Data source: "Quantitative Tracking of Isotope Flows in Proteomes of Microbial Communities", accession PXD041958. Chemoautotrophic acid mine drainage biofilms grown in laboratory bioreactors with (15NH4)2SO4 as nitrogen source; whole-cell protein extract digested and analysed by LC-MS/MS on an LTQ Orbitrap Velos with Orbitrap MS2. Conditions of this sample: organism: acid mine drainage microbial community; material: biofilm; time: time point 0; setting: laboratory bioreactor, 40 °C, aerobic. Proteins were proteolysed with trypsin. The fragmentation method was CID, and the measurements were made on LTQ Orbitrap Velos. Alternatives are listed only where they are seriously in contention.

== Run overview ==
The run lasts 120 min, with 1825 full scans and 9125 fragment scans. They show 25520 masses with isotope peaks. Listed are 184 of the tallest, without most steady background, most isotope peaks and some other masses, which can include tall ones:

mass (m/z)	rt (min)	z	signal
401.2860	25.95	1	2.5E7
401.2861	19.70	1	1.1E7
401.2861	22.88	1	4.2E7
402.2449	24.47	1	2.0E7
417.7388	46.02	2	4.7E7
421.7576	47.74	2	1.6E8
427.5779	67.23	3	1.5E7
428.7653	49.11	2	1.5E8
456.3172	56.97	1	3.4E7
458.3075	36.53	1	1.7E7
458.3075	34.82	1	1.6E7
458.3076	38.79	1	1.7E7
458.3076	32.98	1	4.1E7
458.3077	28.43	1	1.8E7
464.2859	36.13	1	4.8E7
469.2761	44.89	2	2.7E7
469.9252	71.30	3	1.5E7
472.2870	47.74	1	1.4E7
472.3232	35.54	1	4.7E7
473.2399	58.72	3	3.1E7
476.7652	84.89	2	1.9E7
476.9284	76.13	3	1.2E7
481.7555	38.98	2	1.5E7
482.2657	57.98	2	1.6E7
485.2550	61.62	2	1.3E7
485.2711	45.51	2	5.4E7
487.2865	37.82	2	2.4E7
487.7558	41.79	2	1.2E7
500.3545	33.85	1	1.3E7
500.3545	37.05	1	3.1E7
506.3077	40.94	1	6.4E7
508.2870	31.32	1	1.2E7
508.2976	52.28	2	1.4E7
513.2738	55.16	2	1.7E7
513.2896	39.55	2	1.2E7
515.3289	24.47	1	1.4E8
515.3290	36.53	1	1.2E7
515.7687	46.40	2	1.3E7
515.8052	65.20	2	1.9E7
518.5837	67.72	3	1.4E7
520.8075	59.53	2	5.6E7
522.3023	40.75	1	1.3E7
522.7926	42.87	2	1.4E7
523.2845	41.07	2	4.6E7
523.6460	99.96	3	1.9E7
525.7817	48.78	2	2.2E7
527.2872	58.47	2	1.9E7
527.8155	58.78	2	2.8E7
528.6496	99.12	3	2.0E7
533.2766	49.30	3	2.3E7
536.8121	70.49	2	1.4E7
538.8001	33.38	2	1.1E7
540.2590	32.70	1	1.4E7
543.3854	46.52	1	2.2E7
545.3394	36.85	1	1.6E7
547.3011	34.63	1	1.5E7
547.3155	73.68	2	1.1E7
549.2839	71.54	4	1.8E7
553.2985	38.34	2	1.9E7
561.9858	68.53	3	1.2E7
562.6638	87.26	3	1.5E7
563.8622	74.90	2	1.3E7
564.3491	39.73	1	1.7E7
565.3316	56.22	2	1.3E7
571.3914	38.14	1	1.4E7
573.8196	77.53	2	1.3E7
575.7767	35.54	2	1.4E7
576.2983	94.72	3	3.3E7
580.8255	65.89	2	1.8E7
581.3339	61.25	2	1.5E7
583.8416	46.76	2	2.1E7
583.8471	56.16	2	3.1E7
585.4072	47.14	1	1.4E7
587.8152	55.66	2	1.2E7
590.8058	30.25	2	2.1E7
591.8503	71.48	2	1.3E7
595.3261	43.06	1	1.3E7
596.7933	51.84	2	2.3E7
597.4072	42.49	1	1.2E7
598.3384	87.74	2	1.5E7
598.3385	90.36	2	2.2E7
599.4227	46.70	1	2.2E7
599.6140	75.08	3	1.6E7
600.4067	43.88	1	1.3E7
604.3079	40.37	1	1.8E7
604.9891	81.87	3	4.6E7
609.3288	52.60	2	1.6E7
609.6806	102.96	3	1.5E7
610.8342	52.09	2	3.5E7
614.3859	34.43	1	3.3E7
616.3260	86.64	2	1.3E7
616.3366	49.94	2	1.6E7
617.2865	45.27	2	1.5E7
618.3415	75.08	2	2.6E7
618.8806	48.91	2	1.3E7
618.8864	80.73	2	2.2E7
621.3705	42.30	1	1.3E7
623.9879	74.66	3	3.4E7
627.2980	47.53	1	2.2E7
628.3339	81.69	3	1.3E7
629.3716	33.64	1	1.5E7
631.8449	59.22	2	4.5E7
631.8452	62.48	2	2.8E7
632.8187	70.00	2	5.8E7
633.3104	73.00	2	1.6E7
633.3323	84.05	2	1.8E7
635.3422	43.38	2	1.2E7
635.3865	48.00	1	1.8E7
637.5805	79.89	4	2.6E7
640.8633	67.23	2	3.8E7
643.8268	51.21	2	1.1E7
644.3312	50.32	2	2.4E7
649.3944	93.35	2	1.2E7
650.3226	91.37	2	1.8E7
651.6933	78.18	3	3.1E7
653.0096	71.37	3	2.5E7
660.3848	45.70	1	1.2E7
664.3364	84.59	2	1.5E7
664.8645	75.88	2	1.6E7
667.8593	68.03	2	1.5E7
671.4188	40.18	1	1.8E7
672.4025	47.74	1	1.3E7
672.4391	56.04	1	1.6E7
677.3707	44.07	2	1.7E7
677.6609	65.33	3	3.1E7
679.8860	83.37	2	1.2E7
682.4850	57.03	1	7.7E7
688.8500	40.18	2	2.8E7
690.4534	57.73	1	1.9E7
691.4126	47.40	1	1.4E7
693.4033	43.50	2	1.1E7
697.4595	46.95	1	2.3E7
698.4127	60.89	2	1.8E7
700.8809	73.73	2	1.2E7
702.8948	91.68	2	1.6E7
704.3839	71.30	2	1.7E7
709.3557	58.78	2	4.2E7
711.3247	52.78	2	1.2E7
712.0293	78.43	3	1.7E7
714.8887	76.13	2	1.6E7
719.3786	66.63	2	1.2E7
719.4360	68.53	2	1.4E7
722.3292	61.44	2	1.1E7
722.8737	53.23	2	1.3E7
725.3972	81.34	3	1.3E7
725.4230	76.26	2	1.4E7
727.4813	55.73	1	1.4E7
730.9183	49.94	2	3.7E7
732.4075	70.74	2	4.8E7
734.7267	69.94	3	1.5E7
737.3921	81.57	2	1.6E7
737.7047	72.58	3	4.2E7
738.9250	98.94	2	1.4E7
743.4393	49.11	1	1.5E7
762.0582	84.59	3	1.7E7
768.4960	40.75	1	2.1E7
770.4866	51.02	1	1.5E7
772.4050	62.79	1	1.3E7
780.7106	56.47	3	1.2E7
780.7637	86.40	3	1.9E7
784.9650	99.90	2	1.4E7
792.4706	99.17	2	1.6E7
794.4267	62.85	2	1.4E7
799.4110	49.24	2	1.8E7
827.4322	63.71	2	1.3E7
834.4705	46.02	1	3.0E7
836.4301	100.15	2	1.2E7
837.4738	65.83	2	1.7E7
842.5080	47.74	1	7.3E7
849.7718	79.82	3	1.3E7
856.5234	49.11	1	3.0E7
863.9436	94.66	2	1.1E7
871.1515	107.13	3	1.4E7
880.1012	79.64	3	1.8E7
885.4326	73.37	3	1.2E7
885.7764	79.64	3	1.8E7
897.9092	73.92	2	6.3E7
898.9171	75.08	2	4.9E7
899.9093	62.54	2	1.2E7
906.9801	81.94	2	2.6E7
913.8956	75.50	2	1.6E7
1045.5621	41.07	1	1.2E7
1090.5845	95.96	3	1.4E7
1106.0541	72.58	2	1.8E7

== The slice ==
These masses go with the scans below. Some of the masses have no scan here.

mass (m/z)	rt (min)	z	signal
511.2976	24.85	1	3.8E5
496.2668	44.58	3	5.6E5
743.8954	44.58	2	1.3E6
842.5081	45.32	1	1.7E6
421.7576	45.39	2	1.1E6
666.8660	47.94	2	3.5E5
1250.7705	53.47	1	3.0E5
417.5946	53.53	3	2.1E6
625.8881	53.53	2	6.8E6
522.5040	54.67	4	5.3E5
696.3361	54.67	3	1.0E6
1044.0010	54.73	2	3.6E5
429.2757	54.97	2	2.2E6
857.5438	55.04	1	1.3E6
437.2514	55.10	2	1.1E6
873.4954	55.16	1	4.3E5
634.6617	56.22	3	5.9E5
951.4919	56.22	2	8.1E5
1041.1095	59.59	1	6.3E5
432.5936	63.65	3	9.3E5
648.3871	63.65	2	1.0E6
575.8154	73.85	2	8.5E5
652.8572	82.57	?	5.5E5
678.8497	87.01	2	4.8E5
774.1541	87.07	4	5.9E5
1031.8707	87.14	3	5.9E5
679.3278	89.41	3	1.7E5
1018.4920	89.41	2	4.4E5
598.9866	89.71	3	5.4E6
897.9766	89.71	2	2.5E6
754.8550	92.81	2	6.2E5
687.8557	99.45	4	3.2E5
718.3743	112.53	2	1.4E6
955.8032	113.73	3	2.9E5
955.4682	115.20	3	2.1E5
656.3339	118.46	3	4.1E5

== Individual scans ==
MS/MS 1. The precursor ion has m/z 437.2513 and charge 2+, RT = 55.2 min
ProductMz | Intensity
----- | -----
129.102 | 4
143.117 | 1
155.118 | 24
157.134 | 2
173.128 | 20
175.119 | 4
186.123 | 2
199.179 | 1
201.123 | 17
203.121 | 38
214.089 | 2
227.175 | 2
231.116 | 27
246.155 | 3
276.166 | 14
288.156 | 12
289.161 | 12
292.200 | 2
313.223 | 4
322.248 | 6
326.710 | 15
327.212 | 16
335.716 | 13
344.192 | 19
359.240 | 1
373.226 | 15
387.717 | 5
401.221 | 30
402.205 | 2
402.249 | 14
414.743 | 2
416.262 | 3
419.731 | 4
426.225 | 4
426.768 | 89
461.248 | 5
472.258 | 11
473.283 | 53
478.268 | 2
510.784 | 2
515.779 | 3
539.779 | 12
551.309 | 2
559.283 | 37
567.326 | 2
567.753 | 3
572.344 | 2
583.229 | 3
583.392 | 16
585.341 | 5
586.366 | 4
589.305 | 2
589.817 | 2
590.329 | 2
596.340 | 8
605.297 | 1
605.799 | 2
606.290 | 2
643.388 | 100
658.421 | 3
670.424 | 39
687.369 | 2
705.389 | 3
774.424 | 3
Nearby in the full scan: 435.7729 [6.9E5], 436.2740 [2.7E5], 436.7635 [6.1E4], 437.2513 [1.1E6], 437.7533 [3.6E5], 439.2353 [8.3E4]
Labelled peaks: 175.119: y1, 203.121: a2, 231.116: b2, 289.161: y2, 373.226: a4, 387.717: y7^2+, 401.221: b4, 402.249: y3, 472.258: b5, 473.283: y4, 567.326: b6-18, 585.341: b6, 586.366: y5, 643.388: y6, 774.424: y7
Top hit: VMGIAINR
Posterior probability: 99%

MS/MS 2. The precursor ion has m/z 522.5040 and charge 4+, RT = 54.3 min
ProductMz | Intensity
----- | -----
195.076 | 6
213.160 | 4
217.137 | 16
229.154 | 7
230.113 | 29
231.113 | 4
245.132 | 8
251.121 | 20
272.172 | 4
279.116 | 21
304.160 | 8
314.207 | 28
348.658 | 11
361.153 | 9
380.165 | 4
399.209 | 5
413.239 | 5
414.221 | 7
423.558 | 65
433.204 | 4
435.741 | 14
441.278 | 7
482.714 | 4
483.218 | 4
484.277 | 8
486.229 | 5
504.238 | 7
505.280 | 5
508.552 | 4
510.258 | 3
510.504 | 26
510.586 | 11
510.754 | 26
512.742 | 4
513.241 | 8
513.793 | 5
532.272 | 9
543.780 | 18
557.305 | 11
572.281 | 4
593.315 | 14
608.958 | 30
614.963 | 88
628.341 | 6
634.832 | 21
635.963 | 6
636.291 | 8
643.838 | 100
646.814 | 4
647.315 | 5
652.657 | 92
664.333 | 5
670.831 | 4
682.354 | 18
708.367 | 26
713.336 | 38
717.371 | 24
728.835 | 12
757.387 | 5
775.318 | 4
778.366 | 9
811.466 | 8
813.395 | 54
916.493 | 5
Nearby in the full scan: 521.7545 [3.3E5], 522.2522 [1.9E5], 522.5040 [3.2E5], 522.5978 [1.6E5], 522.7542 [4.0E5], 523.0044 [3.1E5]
Labelled peaks: 217.137: a2, 245.132: b2, 304.160: y2, 348.658: b6^2+, 433.204: y3, 486.229: b12^3+, 510.258: y12^3+, 532.272: y4, 572.281: y14^3+, 614.963: y15^3+, 646.814: y10^2+, 647.315: y10^2+ M+1, 652.657: y16^3+, 728.835: b12^2+, 778.366: b13^2+
Top hit: MLQQ(+0.98)GHVFRDNEVVEER
Posterior probability: 45%
Runners-up: MLQ(+0.98)QGHVFRDNEVVEER - 45%; MLQQGHVFRDN(+0.98)EVVEER - 5%
The doubt is over which residue is modified.

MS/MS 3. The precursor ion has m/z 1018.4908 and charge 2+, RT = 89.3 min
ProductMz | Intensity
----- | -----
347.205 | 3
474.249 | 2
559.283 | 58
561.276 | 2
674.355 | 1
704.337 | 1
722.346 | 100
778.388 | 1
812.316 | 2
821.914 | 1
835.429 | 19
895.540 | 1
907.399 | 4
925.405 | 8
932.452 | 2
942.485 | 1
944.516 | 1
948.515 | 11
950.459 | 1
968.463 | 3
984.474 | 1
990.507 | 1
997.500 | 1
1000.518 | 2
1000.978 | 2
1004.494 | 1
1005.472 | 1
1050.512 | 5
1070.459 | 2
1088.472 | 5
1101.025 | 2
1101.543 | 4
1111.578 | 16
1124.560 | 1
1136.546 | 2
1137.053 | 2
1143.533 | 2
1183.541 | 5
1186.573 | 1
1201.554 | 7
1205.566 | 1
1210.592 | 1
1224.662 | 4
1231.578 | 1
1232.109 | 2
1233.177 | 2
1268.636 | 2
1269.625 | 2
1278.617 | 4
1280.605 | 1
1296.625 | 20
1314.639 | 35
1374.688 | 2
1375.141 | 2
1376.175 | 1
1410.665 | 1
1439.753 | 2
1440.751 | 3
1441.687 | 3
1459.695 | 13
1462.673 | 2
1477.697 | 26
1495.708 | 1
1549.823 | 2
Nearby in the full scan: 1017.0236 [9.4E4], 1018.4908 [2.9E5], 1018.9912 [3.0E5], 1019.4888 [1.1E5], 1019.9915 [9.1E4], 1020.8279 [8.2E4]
Labelled peaks: 347.205: y3, 559.283: y5, 704.337: y6-18, 722.346: y6, 812.316: b8, 835.429: y7, 907.399: b9-18, 925.405: b9, 932.452: y16^2+, 948.515: y8, 1070.459: b10-18, 1088.472: b10, 1111.578: y9, 1183.541: b11-18, 1201.554: b11, 1224.662: y10, 1296.625: b12-18, 1314.639: b12, 1439.753: y12, 1440.751: y12 M+1, 1459.695: b13-18, 1477.697: b13
Top hit: ATSCSFSQIYLLYPDATR
Posterior probability: 99%

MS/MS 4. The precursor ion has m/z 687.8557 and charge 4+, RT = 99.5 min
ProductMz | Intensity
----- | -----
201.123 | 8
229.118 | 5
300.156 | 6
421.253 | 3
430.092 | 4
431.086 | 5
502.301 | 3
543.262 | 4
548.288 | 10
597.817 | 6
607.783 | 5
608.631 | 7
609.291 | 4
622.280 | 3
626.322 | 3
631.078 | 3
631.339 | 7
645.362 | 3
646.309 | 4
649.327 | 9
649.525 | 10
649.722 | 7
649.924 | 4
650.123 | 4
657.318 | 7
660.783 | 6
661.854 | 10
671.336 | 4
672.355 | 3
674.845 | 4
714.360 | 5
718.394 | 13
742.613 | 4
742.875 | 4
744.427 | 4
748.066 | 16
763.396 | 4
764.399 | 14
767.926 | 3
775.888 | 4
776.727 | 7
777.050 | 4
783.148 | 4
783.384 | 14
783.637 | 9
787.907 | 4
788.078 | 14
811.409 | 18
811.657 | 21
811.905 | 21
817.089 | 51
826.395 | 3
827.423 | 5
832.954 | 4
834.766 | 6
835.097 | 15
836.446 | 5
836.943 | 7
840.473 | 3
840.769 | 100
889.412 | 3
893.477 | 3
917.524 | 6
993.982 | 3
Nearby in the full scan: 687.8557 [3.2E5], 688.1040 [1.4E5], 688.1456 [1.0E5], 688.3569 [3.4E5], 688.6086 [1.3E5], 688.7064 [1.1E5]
Labelled peaks: 201.123: a2, 229.118: b2, 300.156: b3, 421.253: y3, 543.262: b10^2+, 548.288: y8^2+, 597.817: y9^2+, 607.783: b11^2+, 657.318: b12^2+, 661.854: y10^2+, 718.394: y11^2+, 764.399: y18^3+, 767.926: y12^2+, 776.727: b20^3+, 788.078: y19^3+, 817.089: y20^3+, 827.423: b15^2+, 840.769: y21^3+
Top hit: DLASAQ(+0.98)DLNREVLQVFRENQVFR
Posterior probability: 65%
Runners-up: DLASAQDLN(+0.98)REVLQVFRENQVFR - 30%
The doubt is over which residue is modified.

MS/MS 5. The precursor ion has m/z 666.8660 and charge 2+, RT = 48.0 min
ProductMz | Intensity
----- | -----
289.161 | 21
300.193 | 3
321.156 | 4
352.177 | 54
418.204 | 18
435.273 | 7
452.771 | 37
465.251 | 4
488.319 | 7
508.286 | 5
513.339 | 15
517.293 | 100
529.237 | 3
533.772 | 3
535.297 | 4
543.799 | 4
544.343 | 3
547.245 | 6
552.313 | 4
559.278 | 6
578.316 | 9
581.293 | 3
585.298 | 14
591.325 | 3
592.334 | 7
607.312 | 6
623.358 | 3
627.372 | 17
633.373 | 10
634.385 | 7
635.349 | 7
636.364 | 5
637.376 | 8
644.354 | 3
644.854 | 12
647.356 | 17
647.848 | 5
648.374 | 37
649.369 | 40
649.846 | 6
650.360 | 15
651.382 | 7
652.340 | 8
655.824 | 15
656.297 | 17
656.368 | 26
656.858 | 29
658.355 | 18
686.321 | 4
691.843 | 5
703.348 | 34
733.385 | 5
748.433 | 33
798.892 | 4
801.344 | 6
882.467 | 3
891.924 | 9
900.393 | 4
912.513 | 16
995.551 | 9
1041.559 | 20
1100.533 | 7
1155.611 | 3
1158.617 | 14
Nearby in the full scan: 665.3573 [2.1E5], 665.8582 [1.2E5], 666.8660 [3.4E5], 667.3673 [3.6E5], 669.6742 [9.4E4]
Labelled peaks: 321.156: y2-17, 452.771: y7^2+, 508.286: y8-18^2+, 517.293: y8^2+, 552.313: y4, 585.298: b5, 633.373: y5-18, 651.382: y5, 658.355: precursor-17^2+, 748.433: y6, 882.467: b8, 995.551: b9, 1158.617: b10
Top hit: IGQ(+0.98)Q(+0.98)RPVTIYR
Posterior probability: 98%

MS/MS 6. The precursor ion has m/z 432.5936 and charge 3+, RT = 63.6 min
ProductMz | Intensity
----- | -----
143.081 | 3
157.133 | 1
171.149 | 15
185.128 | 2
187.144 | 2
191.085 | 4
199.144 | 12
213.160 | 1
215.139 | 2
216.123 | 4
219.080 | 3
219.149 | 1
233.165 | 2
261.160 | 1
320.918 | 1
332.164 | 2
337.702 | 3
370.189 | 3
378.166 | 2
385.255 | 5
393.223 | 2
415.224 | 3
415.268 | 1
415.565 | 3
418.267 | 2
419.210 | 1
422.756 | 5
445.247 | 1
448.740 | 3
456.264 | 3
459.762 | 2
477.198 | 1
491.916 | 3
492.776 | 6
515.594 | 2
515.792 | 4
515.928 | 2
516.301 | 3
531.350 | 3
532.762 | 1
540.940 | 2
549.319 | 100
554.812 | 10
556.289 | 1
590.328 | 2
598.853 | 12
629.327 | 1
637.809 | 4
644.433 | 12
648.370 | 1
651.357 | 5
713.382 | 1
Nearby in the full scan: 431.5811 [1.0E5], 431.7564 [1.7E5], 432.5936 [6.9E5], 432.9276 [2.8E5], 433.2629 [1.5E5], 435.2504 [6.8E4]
Labelled peaks: 171.149: a2, 199.144: b2, 213.160: int VL, 385.255: y3, 456.264: b8^2+, 492.776: y8^2+, 549.319: y9^2+, 598.853: y10^2+, 629.327: y5
Top hit: VVLNLKEDPLR
Posterior probability: 99%

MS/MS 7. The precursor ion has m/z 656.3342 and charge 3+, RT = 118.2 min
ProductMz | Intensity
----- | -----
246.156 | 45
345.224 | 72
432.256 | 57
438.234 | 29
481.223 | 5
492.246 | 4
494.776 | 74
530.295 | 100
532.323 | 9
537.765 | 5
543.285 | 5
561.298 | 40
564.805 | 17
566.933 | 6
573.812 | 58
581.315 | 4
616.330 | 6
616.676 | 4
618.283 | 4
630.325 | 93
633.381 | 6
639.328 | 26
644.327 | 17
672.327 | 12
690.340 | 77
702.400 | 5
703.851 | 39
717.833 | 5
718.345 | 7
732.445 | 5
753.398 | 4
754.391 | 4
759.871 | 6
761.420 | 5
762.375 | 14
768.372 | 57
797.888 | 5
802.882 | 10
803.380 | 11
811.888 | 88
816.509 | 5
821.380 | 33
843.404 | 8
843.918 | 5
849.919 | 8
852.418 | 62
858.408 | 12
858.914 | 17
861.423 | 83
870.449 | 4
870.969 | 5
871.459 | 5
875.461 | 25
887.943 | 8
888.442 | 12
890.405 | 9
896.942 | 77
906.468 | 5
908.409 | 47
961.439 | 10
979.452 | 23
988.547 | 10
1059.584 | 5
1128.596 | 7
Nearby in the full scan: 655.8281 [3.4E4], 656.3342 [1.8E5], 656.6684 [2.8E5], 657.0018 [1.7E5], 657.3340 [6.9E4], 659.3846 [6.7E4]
Labelled peaks: 246.156: y2, 345.224: y3, 432.256: y4, 438.234: b8^2+, 481.223: y9-18^2+, 494.776: b9^2+, 530.295: b10^2+, 537.765: y10-18^2+, 543.285: y5-18, 561.298: y5, 564.805: b11-18^2+, 573.812: b11^2+, 630.325: b12-18^2+, 639.328: b12^2+, 672.327: y6-18, 690.340: y6, 703.851: b13^2+, 762.375: b7, 768.372: b14^2+, 802.882: b15-18^2+, 803.380: b15-18^2+ M+1, 811.888: b15^2+, 821.380: y7, 849.919: y16-18^2+, 852.418: b16-18^2+, 861.423: b16^2+, 875.461: b8, 887.943: b17-18^2+, 888.442: b17-18^2+ M+1, 890.405: y8-18, 896.942: b17^2+, 906.468: y17-18^2+, 908.409: y8, 961.439: y9-18, 979.452: y9, 988.547: b9, 1059.584: b10, 1128.596: b11-18
Top hit: HLPDIADILASMEESVAR
Posterior probability: 99%

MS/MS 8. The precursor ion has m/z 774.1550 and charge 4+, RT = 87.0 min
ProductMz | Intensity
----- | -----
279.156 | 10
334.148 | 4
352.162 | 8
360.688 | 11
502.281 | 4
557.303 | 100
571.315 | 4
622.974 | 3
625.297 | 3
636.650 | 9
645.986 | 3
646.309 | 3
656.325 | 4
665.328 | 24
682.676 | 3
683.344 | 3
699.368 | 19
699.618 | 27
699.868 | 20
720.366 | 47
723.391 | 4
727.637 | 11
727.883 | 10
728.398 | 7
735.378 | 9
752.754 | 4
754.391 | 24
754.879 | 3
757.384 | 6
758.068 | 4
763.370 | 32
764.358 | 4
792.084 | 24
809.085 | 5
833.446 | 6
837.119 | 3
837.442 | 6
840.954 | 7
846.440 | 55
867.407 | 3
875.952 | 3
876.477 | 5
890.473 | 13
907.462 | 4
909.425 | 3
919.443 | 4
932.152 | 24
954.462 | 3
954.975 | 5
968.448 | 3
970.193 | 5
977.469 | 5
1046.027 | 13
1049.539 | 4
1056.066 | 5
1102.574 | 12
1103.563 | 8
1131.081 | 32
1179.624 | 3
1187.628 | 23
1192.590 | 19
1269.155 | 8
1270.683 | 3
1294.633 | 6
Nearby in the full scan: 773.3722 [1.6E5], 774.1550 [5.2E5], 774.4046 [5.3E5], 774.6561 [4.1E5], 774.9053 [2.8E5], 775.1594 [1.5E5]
Labelled peaks: 279.156: y5^2+, 360.688: y6^2+, 502.281: y9^2+, 557.303: y5, 699.368: y24^4+, 699.618: y24^4+ M+1, 699.868: y24^4+ M+2, 720.366: y6, 727.637: y25^4+, 727.883: y25^4+ M+1, 735.378: b19^3+, 754.391: b20^3+, 792.084: b21^3+, 833.446: y7, 846.440: b22^3+, 890.473: y8, 932.152: y24^3+, 1046.027: b18^2+, 1102.574: b19^2+, 1131.081: b20^2+, 1187.628: b21^2+, 1269.155: b22^2+
Top hit: GELPEDYRPNLLRPVDPEIGLYPLDGR
Posterior probability: 90%

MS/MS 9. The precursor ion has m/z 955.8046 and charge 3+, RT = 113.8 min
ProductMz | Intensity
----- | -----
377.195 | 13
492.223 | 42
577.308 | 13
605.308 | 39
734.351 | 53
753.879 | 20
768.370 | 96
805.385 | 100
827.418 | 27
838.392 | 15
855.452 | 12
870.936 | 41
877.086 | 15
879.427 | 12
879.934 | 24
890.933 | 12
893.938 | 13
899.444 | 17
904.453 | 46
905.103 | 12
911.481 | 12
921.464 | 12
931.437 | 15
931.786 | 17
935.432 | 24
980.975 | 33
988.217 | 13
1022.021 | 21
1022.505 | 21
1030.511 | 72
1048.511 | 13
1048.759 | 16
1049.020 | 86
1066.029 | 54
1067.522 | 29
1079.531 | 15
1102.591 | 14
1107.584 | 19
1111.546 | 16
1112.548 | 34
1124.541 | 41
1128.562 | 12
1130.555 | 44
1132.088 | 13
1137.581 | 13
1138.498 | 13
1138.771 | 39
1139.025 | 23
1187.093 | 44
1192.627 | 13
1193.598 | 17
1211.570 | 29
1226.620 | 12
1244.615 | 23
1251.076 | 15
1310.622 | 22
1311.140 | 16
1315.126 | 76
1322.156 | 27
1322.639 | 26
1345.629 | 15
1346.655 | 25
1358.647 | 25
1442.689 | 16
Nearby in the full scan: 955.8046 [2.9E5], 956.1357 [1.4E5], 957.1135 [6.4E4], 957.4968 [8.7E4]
Labelled peaks: 377.195: y3, 492.223: y4, 605.308: y5, 734.351: y6, 753.879: b14^2+, 768.370: b7, 805.385: y7, 827.418: b15^2+, 870.936: b16^2+, 890.933: b17-17^2+, 899.444: b17^2+, 904.453: y8, 935.432: y17-17^2+, 980.975: b18^2+, 1030.511: b19^2+, 1049.020: y19^2+, 1066.029: b20^2+, 1067.522: y9, 1124.541: y10, 1130.555: b21^2+, 1187.093: b22^2+, 1192.627: b11, 1211.570: y11, 1244.615: b23^2+, 1358.647: y12
Top hit: THLMDAVPLTLGQEFSGYVAQ(+0.98)LDMAR as its M+1 isotope
Posterior probability: 90%

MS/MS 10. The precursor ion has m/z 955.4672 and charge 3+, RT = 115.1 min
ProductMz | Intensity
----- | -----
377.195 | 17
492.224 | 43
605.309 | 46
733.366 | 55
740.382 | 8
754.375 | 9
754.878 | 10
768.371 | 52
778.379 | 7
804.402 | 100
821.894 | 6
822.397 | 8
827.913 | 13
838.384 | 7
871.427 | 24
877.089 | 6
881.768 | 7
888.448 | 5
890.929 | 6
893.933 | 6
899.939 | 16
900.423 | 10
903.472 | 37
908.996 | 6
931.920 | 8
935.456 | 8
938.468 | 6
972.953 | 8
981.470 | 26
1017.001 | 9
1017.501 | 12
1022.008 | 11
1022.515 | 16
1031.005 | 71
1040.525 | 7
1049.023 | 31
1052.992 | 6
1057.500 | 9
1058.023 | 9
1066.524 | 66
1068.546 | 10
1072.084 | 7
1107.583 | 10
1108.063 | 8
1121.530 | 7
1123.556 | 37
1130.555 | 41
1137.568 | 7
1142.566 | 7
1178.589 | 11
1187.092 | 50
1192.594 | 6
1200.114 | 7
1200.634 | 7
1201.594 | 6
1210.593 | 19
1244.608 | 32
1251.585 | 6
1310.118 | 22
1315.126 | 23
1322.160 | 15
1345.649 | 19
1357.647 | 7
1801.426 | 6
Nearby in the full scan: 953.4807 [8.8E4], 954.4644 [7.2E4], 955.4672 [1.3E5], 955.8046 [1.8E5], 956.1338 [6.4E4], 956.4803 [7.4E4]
Labelled peaks: 377.195: y3, 492.224: y4, 605.309: y5, 733.366: y6, 754.375: b14^2+, 754.878: b14^2+ M+1, 768.371: b7, 804.402: y7, 827.913: b15^2+, 871.427: b16^2+, 890.929: b17-18^2+, 899.939: b17^2+, 903.472: y8, 972.953: b18-17^2+, 981.470: b18^2+, 1022.008: b19-18^2+, 1022.515: b19-18^2+ M+1, 1031.005: b19^2+, 1049.023: y19^2+, 1066.524: y9, 1123.556: y10, 1130.555: b21^2+, 1178.589: b22-17^2+, 1187.092: b22^2+, 1210.593: y11, 1244.608: b23^2+, 1310.118: b24^2+, 1345.649: b25^2+, 1357.647: y12
Top hit: THLMDAVPLTLGQ(+0.98)EFSGYVAQLDMAR
Posterior probability: 90%

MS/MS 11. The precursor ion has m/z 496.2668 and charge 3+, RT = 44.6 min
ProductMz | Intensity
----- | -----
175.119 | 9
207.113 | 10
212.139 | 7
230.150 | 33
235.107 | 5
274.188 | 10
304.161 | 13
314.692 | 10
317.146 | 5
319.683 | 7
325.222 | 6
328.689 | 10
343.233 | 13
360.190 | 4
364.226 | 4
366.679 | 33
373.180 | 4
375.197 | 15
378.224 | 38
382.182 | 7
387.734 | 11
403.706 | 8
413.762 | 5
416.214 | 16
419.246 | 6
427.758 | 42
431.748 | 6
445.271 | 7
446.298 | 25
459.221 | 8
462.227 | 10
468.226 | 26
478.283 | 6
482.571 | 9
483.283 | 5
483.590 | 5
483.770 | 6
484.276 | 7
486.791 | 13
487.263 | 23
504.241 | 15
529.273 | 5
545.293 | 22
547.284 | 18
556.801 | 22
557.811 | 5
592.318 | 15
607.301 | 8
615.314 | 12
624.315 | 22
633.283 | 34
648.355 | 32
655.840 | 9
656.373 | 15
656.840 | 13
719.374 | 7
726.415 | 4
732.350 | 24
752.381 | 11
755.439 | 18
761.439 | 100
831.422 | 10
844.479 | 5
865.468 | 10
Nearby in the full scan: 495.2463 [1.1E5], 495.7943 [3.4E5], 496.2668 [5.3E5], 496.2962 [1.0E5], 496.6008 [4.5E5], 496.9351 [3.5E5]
Labelled peaks: 175.119: y1, 304.161: y2, 317.146: y5^2+, 319.683: b6-18^2+, 328.689: b6^2+, 366.679: y6^2+, 375.197: y3, 378.224: b7^2+, 416.214: y7^2+, 419.246: b8-17^2+, 427.758: b8^2+, 483.770: b9-17^2+, 484.276: b9-17^2+ M+1, 504.241: y4, 556.801: b10^2+, 592.318: b11^2+, 607.301: y11-17^2+, 633.283: y5, 656.373: b6, 656.840: b12^2+, 732.350: y6, 755.439: b7, 831.422: y7
Top hit: KQAQSIVVEEAER
Posterior probability: 99%

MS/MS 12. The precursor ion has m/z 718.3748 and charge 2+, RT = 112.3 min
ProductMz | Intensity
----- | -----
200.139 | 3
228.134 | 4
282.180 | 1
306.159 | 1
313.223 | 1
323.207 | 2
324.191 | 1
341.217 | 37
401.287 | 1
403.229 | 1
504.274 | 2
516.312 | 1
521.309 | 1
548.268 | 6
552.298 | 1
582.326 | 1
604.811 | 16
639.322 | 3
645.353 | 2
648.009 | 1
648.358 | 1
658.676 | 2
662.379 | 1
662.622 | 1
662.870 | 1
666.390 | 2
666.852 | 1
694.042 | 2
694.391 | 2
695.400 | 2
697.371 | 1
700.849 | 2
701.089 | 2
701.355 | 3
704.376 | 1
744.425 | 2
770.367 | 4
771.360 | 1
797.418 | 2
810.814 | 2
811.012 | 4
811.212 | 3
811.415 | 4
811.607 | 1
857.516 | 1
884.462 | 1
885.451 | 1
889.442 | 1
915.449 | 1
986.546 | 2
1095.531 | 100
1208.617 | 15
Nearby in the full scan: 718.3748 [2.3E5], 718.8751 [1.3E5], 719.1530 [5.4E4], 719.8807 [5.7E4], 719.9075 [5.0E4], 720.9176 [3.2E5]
Labelled peaks: 200.139: a2, 228.134: b2, 306.159: y2, 313.223: a3, 323.207: b3-18, 324.191: b3-17, 341.217: b3, 548.268: y9^2+, 552.298: y4, 604.811: y10^2+, 639.322: y5, 666.390: b6, 770.367: y6, 797.418: b7, 884.462: b8, 1095.531: y9, 1208.617: y10
Top hit: NIIPDLMSFVMR
Posterior probability: 99%

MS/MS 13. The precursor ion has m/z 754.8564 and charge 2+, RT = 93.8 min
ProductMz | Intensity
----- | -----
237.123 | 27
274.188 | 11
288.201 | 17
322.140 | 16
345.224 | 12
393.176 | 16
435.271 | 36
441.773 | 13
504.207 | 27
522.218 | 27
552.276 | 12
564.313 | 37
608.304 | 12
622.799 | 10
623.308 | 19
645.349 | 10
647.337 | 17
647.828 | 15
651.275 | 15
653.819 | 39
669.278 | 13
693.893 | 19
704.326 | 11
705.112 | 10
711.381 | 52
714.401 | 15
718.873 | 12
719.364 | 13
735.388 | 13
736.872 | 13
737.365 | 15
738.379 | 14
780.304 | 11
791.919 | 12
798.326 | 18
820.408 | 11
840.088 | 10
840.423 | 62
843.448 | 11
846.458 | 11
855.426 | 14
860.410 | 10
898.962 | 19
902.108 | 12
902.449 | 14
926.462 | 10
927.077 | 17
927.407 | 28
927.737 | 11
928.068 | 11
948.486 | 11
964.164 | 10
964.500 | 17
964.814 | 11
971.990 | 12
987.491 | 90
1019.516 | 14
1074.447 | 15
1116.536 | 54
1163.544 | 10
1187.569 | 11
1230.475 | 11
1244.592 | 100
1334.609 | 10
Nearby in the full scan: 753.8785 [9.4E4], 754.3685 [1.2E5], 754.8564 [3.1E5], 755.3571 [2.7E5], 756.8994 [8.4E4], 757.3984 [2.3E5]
Labelled peaks: 237.123: a2, 288.201: y2, 322.140: b3, 393.176: b4, 435.271: y3, 504.207: b5-18, 522.218: b5, 564.313: y4, 622.799: y10^2+, 651.275: b6-18, 669.278: b6, 704.326: y11^2+, 711.381: y5, 798.326: b7, 840.423: y6, 987.491: y7, 1074.447: b9, 1116.536: y8, 1187.569: y9, 1244.592: y10
Top hit: TYGAEFEFEFLR
Posterior probability: 99%

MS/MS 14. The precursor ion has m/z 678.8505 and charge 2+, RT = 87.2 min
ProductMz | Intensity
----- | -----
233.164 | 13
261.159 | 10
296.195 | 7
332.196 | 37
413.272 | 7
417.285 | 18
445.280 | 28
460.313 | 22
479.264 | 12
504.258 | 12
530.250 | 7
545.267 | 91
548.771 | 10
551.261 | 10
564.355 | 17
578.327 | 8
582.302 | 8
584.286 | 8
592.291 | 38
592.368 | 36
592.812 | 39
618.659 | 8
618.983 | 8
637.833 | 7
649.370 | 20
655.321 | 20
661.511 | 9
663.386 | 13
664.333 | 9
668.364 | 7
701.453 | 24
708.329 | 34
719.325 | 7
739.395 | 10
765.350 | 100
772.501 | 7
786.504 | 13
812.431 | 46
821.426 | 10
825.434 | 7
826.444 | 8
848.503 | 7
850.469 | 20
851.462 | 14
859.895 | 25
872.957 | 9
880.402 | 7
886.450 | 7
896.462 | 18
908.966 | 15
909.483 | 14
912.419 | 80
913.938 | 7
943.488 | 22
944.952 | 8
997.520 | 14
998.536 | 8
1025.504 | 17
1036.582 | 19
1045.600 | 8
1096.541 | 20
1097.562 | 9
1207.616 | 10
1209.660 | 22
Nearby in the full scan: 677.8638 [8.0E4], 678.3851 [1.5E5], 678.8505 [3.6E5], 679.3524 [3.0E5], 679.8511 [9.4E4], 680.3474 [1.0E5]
Labelled peaks: 233.164: a2, 261.159: b2, 332.196: b3, 417.285: a4, 445.280: b4, 545.267: y5, 548.771: y10^2+, 649.370: b6, 708.329: y6, 765.350: y7, 812.431: b7, 909.483: b8, 912.419: y8, 1025.504: y9, 1096.541: y10
Top hit: FLALFGYPSADR
Posterior probability: 99%

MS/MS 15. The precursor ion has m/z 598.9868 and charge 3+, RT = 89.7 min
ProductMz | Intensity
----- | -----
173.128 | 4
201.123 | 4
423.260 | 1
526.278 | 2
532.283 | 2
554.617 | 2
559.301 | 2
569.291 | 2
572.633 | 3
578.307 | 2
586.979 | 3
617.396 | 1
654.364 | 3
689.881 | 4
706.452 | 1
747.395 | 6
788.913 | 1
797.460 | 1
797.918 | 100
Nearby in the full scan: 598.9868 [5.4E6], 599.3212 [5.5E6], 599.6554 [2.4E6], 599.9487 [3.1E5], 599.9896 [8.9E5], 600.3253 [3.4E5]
Labelled peaks: 173.128: a2, 201.123: b2, 532.283: y15^3+, 617.396: y6, 654.364: y12^2+, 689.881: y13^2+, 747.395: y14^2+, 788.913: y15-18^2+, 797.918: y15^2+
Top hit: TVTDADVDTFIAALSKK
Posterior probability: 90%

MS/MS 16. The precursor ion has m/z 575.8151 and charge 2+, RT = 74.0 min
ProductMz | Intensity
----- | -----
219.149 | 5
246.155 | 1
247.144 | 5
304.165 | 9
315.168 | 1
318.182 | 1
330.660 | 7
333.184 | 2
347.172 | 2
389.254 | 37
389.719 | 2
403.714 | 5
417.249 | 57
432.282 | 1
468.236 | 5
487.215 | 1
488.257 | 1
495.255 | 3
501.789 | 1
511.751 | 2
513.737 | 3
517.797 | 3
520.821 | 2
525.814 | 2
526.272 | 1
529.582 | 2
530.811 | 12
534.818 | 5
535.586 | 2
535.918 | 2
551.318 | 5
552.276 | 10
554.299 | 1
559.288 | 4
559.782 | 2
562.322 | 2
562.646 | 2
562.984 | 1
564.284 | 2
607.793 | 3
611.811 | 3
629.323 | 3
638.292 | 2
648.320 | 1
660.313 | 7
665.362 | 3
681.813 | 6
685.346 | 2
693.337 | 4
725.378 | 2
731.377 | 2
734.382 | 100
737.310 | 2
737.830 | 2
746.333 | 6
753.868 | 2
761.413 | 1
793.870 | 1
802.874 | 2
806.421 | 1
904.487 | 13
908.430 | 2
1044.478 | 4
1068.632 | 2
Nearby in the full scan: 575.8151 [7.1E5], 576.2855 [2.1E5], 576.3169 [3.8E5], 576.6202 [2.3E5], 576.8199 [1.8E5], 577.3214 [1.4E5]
Labelled peaks: 219.149: a2, 246.155: y2, 247.144: b2, 304.165: b3, 318.182: int FGI, 389.254: a4, 417.249: b4, 734.382: y6, 904.487: y8
Top hit: VFGIPVYQ(+0.98)AR
Posterior probability: 90%

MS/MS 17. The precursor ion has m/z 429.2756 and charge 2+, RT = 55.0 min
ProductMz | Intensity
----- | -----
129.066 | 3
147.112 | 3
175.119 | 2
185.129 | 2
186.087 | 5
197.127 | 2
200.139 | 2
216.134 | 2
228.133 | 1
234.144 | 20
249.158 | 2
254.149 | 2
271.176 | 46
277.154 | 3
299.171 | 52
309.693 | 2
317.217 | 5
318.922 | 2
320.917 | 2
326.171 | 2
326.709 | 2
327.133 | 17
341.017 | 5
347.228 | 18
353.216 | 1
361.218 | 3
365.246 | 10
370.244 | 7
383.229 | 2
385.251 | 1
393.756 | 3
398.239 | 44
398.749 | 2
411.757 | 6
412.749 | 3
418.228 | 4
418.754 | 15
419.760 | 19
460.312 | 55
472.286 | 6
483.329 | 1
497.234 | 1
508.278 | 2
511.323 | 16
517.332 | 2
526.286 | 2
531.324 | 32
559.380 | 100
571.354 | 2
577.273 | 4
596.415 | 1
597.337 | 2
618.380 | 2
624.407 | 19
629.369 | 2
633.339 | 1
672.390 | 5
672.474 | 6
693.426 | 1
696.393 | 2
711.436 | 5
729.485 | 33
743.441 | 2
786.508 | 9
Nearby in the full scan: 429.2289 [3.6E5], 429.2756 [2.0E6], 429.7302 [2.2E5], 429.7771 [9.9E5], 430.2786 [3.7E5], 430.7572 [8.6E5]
Labelled peaks: 129.066: b2, 147.112: y1, 186.087: b3, 216.134: y2-18, 228.133: int GGL, 234.144: y2, 271.176: a4, 299.171: b4, 347.228: y3, 365.246: y7^2+, 370.244: a5, 393.756: y8^2+, 398.239: b5, 460.312: y4, 483.329: a6, 511.323: b6, 559.380: y5, 596.415: a7, 624.407: b7, 693.426: b8-18, 711.436: b8, 729.485: y7, 786.508: y8
Top hit: AGGLVIISK
Posterior probability: 99%

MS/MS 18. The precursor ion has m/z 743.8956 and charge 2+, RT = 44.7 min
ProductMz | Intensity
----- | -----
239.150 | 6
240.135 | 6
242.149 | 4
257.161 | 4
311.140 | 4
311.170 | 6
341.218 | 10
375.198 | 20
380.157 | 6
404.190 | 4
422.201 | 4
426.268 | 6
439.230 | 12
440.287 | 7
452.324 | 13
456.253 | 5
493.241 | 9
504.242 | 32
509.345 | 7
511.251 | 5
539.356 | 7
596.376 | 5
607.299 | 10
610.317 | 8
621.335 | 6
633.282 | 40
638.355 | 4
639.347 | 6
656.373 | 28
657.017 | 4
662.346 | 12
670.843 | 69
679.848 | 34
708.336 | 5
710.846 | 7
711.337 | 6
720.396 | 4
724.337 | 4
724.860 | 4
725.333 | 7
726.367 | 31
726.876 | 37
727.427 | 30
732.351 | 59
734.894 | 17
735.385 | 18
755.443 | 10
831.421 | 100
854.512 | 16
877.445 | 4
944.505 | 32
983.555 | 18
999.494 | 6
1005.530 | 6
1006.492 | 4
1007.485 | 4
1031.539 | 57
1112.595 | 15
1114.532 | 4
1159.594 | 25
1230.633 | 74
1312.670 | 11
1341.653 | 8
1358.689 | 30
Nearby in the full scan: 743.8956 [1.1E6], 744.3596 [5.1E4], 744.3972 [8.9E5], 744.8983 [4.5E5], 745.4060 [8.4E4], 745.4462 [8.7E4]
The same neutral mass as scan 11, at another charge and at about the same time. Shared peaks include scan 11's b6, b7, y3, y4, y5, y6 and y7.
Labelled peaks: 239.150: b2-18, 240.135: b2-17, 257.161: b2, 311.170: b3-17, 375.198: y3, 439.230: b4-17, 456.253: b4, 504.242: y4, 633.282: y5, 638.355: b6-18, 639.347: b6-17, 656.373: b6, 670.843: y12-18^2+, 679.848: y12^2+, 732.351: y6, 734.894: precursor-18^2+, 735.385: precursor-17^2+, 755.443: b7, 831.421: y7, 854.512: b8, 944.505: y8, 983.555: b9, 1031.539: y9, 1112.595: b10, 1159.594: y10, 1230.633: y11, 1312.670: b12, 1341.653: y12-17, 1358.689: y12
Top hit: KQAQSIVVEEAER
Posterior probability: 99%

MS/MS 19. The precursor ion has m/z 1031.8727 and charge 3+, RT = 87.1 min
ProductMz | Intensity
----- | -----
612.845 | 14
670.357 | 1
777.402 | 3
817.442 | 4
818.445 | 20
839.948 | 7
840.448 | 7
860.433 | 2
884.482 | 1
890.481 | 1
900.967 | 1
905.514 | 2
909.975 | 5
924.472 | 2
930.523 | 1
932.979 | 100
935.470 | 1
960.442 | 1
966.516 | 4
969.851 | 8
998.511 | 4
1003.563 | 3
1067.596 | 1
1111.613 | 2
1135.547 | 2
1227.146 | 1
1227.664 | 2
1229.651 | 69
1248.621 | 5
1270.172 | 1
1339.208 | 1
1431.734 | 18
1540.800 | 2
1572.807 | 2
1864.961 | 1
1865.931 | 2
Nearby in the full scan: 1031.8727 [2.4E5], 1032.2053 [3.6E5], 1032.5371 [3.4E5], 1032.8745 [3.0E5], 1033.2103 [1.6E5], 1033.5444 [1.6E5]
Labelled peaks: 777.402: b13^2+, 839.948: y15-18^2+, 840.448: y15-17^2+, 890.481: y8, 905.514: y16^2+, 924.472: b16-17^2+, 932.979: b16^2+, 960.442: b8, 969.851: y25^3+, 1003.563: y9, 1067.596: y19^2+, 1227.146: y21^2+, 1229.651: y11, 1431.734: b25^2+, 1540.800: y14, 1864.961: b16
Top hit: GELPEDYRPNLLRPVDPEIGLYPLDGR
Posterior probability: 90%

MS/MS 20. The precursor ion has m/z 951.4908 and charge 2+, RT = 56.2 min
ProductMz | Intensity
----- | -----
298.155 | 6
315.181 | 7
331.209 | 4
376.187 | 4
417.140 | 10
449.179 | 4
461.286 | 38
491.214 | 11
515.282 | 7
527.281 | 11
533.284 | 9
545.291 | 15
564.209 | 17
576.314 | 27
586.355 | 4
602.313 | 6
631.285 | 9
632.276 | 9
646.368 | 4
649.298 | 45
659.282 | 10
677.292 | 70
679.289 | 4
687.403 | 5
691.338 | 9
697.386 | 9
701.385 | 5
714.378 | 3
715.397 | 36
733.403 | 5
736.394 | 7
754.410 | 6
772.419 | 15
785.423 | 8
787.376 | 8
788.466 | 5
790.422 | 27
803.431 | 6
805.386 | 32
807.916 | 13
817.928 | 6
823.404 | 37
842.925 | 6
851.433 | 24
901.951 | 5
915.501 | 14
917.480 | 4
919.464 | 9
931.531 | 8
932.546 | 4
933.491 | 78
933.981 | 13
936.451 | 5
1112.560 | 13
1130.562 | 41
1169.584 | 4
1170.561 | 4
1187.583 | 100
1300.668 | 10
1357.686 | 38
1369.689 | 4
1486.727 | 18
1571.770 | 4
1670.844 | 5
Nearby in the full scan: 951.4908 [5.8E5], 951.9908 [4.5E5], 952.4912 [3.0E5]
Labelled peaks: 331.209: y3, 527.281: b5-18, 533.284: y5, 545.291: b5, 602.313: b6, 646.368: y6, 687.403: a7, 697.386: b7-18, 715.397: b7, 733.403: y7, 754.410: b8-18, 772.419: b8, 790.422: y8, 807.916: y16^2+, 842.925: y17-17^2+, 851.433: y17^2+, 901.951: y18^2+, 919.464: y9, 1112.560: b11, 1130.562: y11, 1169.584: b12, 1170.561: y12-17, 1187.583: y12, 1300.668: y13, 1357.686: y14, 1369.689: b14, 1486.727: y15, 1571.770: b16, 1670.844: b17
Top hit: VTSKEGLGPNEGSICVVGR
Posterior probability: 99%

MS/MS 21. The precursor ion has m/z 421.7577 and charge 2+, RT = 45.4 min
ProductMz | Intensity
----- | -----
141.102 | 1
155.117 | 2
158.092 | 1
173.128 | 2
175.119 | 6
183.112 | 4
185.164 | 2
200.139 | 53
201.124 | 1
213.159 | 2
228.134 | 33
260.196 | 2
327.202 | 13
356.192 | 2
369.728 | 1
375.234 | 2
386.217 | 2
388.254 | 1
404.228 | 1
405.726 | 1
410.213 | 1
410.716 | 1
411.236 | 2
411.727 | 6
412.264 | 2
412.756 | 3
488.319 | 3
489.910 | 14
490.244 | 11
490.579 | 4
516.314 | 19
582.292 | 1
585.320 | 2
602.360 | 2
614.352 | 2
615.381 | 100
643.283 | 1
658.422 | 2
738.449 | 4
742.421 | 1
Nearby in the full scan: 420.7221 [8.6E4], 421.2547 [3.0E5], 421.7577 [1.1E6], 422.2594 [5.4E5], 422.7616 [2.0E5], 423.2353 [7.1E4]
Labelled peaks: 185.164: int IV-28, 200.139: a2, 201.124: y2-17, 213.159: int IV, 228.134: b2, 327.202: b3, 388.254: y4, 412.756: precursor-18^2+, 516.314: y6, 615.381: y7
Top hit: NIVGAGLAK
Posterior probability: 90%

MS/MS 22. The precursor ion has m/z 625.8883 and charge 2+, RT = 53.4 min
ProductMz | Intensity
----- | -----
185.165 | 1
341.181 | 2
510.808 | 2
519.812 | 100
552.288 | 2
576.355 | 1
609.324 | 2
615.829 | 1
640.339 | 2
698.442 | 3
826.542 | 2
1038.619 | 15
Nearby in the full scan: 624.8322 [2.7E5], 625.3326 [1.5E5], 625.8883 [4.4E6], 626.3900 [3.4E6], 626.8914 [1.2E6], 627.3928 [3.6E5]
Labelled peaks: 185.165: a2, 341.181: int PDK, 510.808: y9-18^2+, 519.812: y9^2+, 576.355: y10^2+, 698.442: y6, 826.542: y7, 1038.619: y9
Top hit: VIPDKPLVIEK
Posterior probability: 90%

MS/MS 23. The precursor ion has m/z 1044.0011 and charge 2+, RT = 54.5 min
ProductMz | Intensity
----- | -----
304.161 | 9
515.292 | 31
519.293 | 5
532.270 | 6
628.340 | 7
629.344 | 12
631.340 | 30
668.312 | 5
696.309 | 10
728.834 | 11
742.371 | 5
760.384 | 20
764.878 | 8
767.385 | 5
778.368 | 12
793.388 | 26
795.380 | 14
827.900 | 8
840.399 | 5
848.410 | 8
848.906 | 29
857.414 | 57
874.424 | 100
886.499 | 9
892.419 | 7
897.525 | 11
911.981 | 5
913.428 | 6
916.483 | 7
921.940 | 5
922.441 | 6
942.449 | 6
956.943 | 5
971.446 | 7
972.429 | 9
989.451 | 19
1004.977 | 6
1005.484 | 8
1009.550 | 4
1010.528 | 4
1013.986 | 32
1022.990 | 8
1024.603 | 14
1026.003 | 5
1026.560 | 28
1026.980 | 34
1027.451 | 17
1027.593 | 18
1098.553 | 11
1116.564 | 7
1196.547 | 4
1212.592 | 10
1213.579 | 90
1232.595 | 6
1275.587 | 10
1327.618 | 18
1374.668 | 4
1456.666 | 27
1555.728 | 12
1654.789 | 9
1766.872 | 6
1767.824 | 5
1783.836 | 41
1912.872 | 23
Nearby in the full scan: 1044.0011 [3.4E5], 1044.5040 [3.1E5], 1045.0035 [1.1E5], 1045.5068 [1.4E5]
Labelled peaks: 304.161: y2, 532.270: y4, 631.340: y5, 696.309: b6, 728.834: b12^2+, 742.371: y6-18, 760.384: y6, 764.878: y12^2+, 767.385: a7, 778.368: b13^2+, 793.388: y13^2+, 795.380: b7, 827.900: b14^2+, 848.410: y14-18^2+, 848.906: y14-17^2+, 857.414: y14^2+, 874.424: y7, 892.419: b15^2+, 913.428: y15-17^2+, 921.940: y15^2+, 922.441: y15^2+ M+1, 942.449: b8, 956.943: b16^2+, 971.446: y8-18, 972.429: y8-17, 989.451: y8, 1098.553: b9, 1196.547: b10-17, 1213.579: b10, 1275.587: y10-17, 1327.618: b11, 1374.668: y11-17, 1456.666: b12, 1555.728: b13, 1654.789: b14, 1783.836: b15, 1912.872: b16
Top hit: MLQ(+0.98)QGHVFRDNEVVEER
Posterior probability: 90%
Runners-up: MLQQ(+0.98)GHVFRDNEVVEER - 10%
The doubt is over which residue is modified.

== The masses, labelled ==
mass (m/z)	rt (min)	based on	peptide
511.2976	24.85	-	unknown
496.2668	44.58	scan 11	KQAQSIVVEEAER
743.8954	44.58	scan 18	KQAQSIVVEEAER
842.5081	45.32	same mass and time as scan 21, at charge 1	NIVGAGLAK
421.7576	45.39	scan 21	NIVGAGLAK
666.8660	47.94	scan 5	IGQ(+0.98)Q(+0.98)RPVTIYR
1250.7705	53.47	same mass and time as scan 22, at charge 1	VIPDKPLVIEK
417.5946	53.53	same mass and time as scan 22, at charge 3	VIPDKPLVIEK
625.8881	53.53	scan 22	VIPDKPLVIEK
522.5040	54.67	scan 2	MLQQ(+0.98)GHVFRDNEVVEER (site uncertain)
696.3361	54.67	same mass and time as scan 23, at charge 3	MLQ(+0.98)QGHVFRDNEVVEER (site uncertain)
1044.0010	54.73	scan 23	MLQ(+0.98)QGHVFRDNEVVEER (site uncertain)
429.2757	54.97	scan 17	AGGLVIISK
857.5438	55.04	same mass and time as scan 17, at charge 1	AGGLVIISK
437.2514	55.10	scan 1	VMGIAINR
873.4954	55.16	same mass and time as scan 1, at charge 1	VMGIAINR
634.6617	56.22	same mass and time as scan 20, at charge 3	VTSKEGLGPNEGSICVVGR
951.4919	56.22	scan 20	VTSKEGLGPNEGSICVVGR
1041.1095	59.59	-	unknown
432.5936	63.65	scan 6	VVLNLKEDPLR
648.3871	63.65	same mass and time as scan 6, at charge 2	VVLNLKEDPLR
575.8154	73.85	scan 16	VFGIPVYQ(+0.98)AR
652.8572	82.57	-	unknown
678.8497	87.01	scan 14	FLALFGYPSADR
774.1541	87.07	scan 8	GELPEDYRPNLLRPVDPEIGLYPLDGR
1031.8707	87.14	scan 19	GELPEDYRPNLLRPVDPEIGLYPLDGR
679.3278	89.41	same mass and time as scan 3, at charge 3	ATSCSFSQIYLLYPDATR
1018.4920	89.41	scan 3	ATSCSFSQIYLLYPDATR
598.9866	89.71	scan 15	TVTDADVDTFIAALSKK
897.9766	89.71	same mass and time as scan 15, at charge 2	TVTDADVDTFIAALSKK
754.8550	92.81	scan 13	TYGAEFEFEFLR
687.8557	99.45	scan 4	DLASAQ(+0.98)DLNREVLQVFRENQVFR (site uncertain)
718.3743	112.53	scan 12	NIIPDLMSFVMR
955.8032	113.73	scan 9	THLMDAVPLTLGQEFSGYVAQ(+0.98)LDMAR as its M+1 isotope
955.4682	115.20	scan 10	THLMDAVPLTLGQ(+0.98)EFSGYVAQLDMAR
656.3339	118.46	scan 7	HLPDIADILASMEESVAR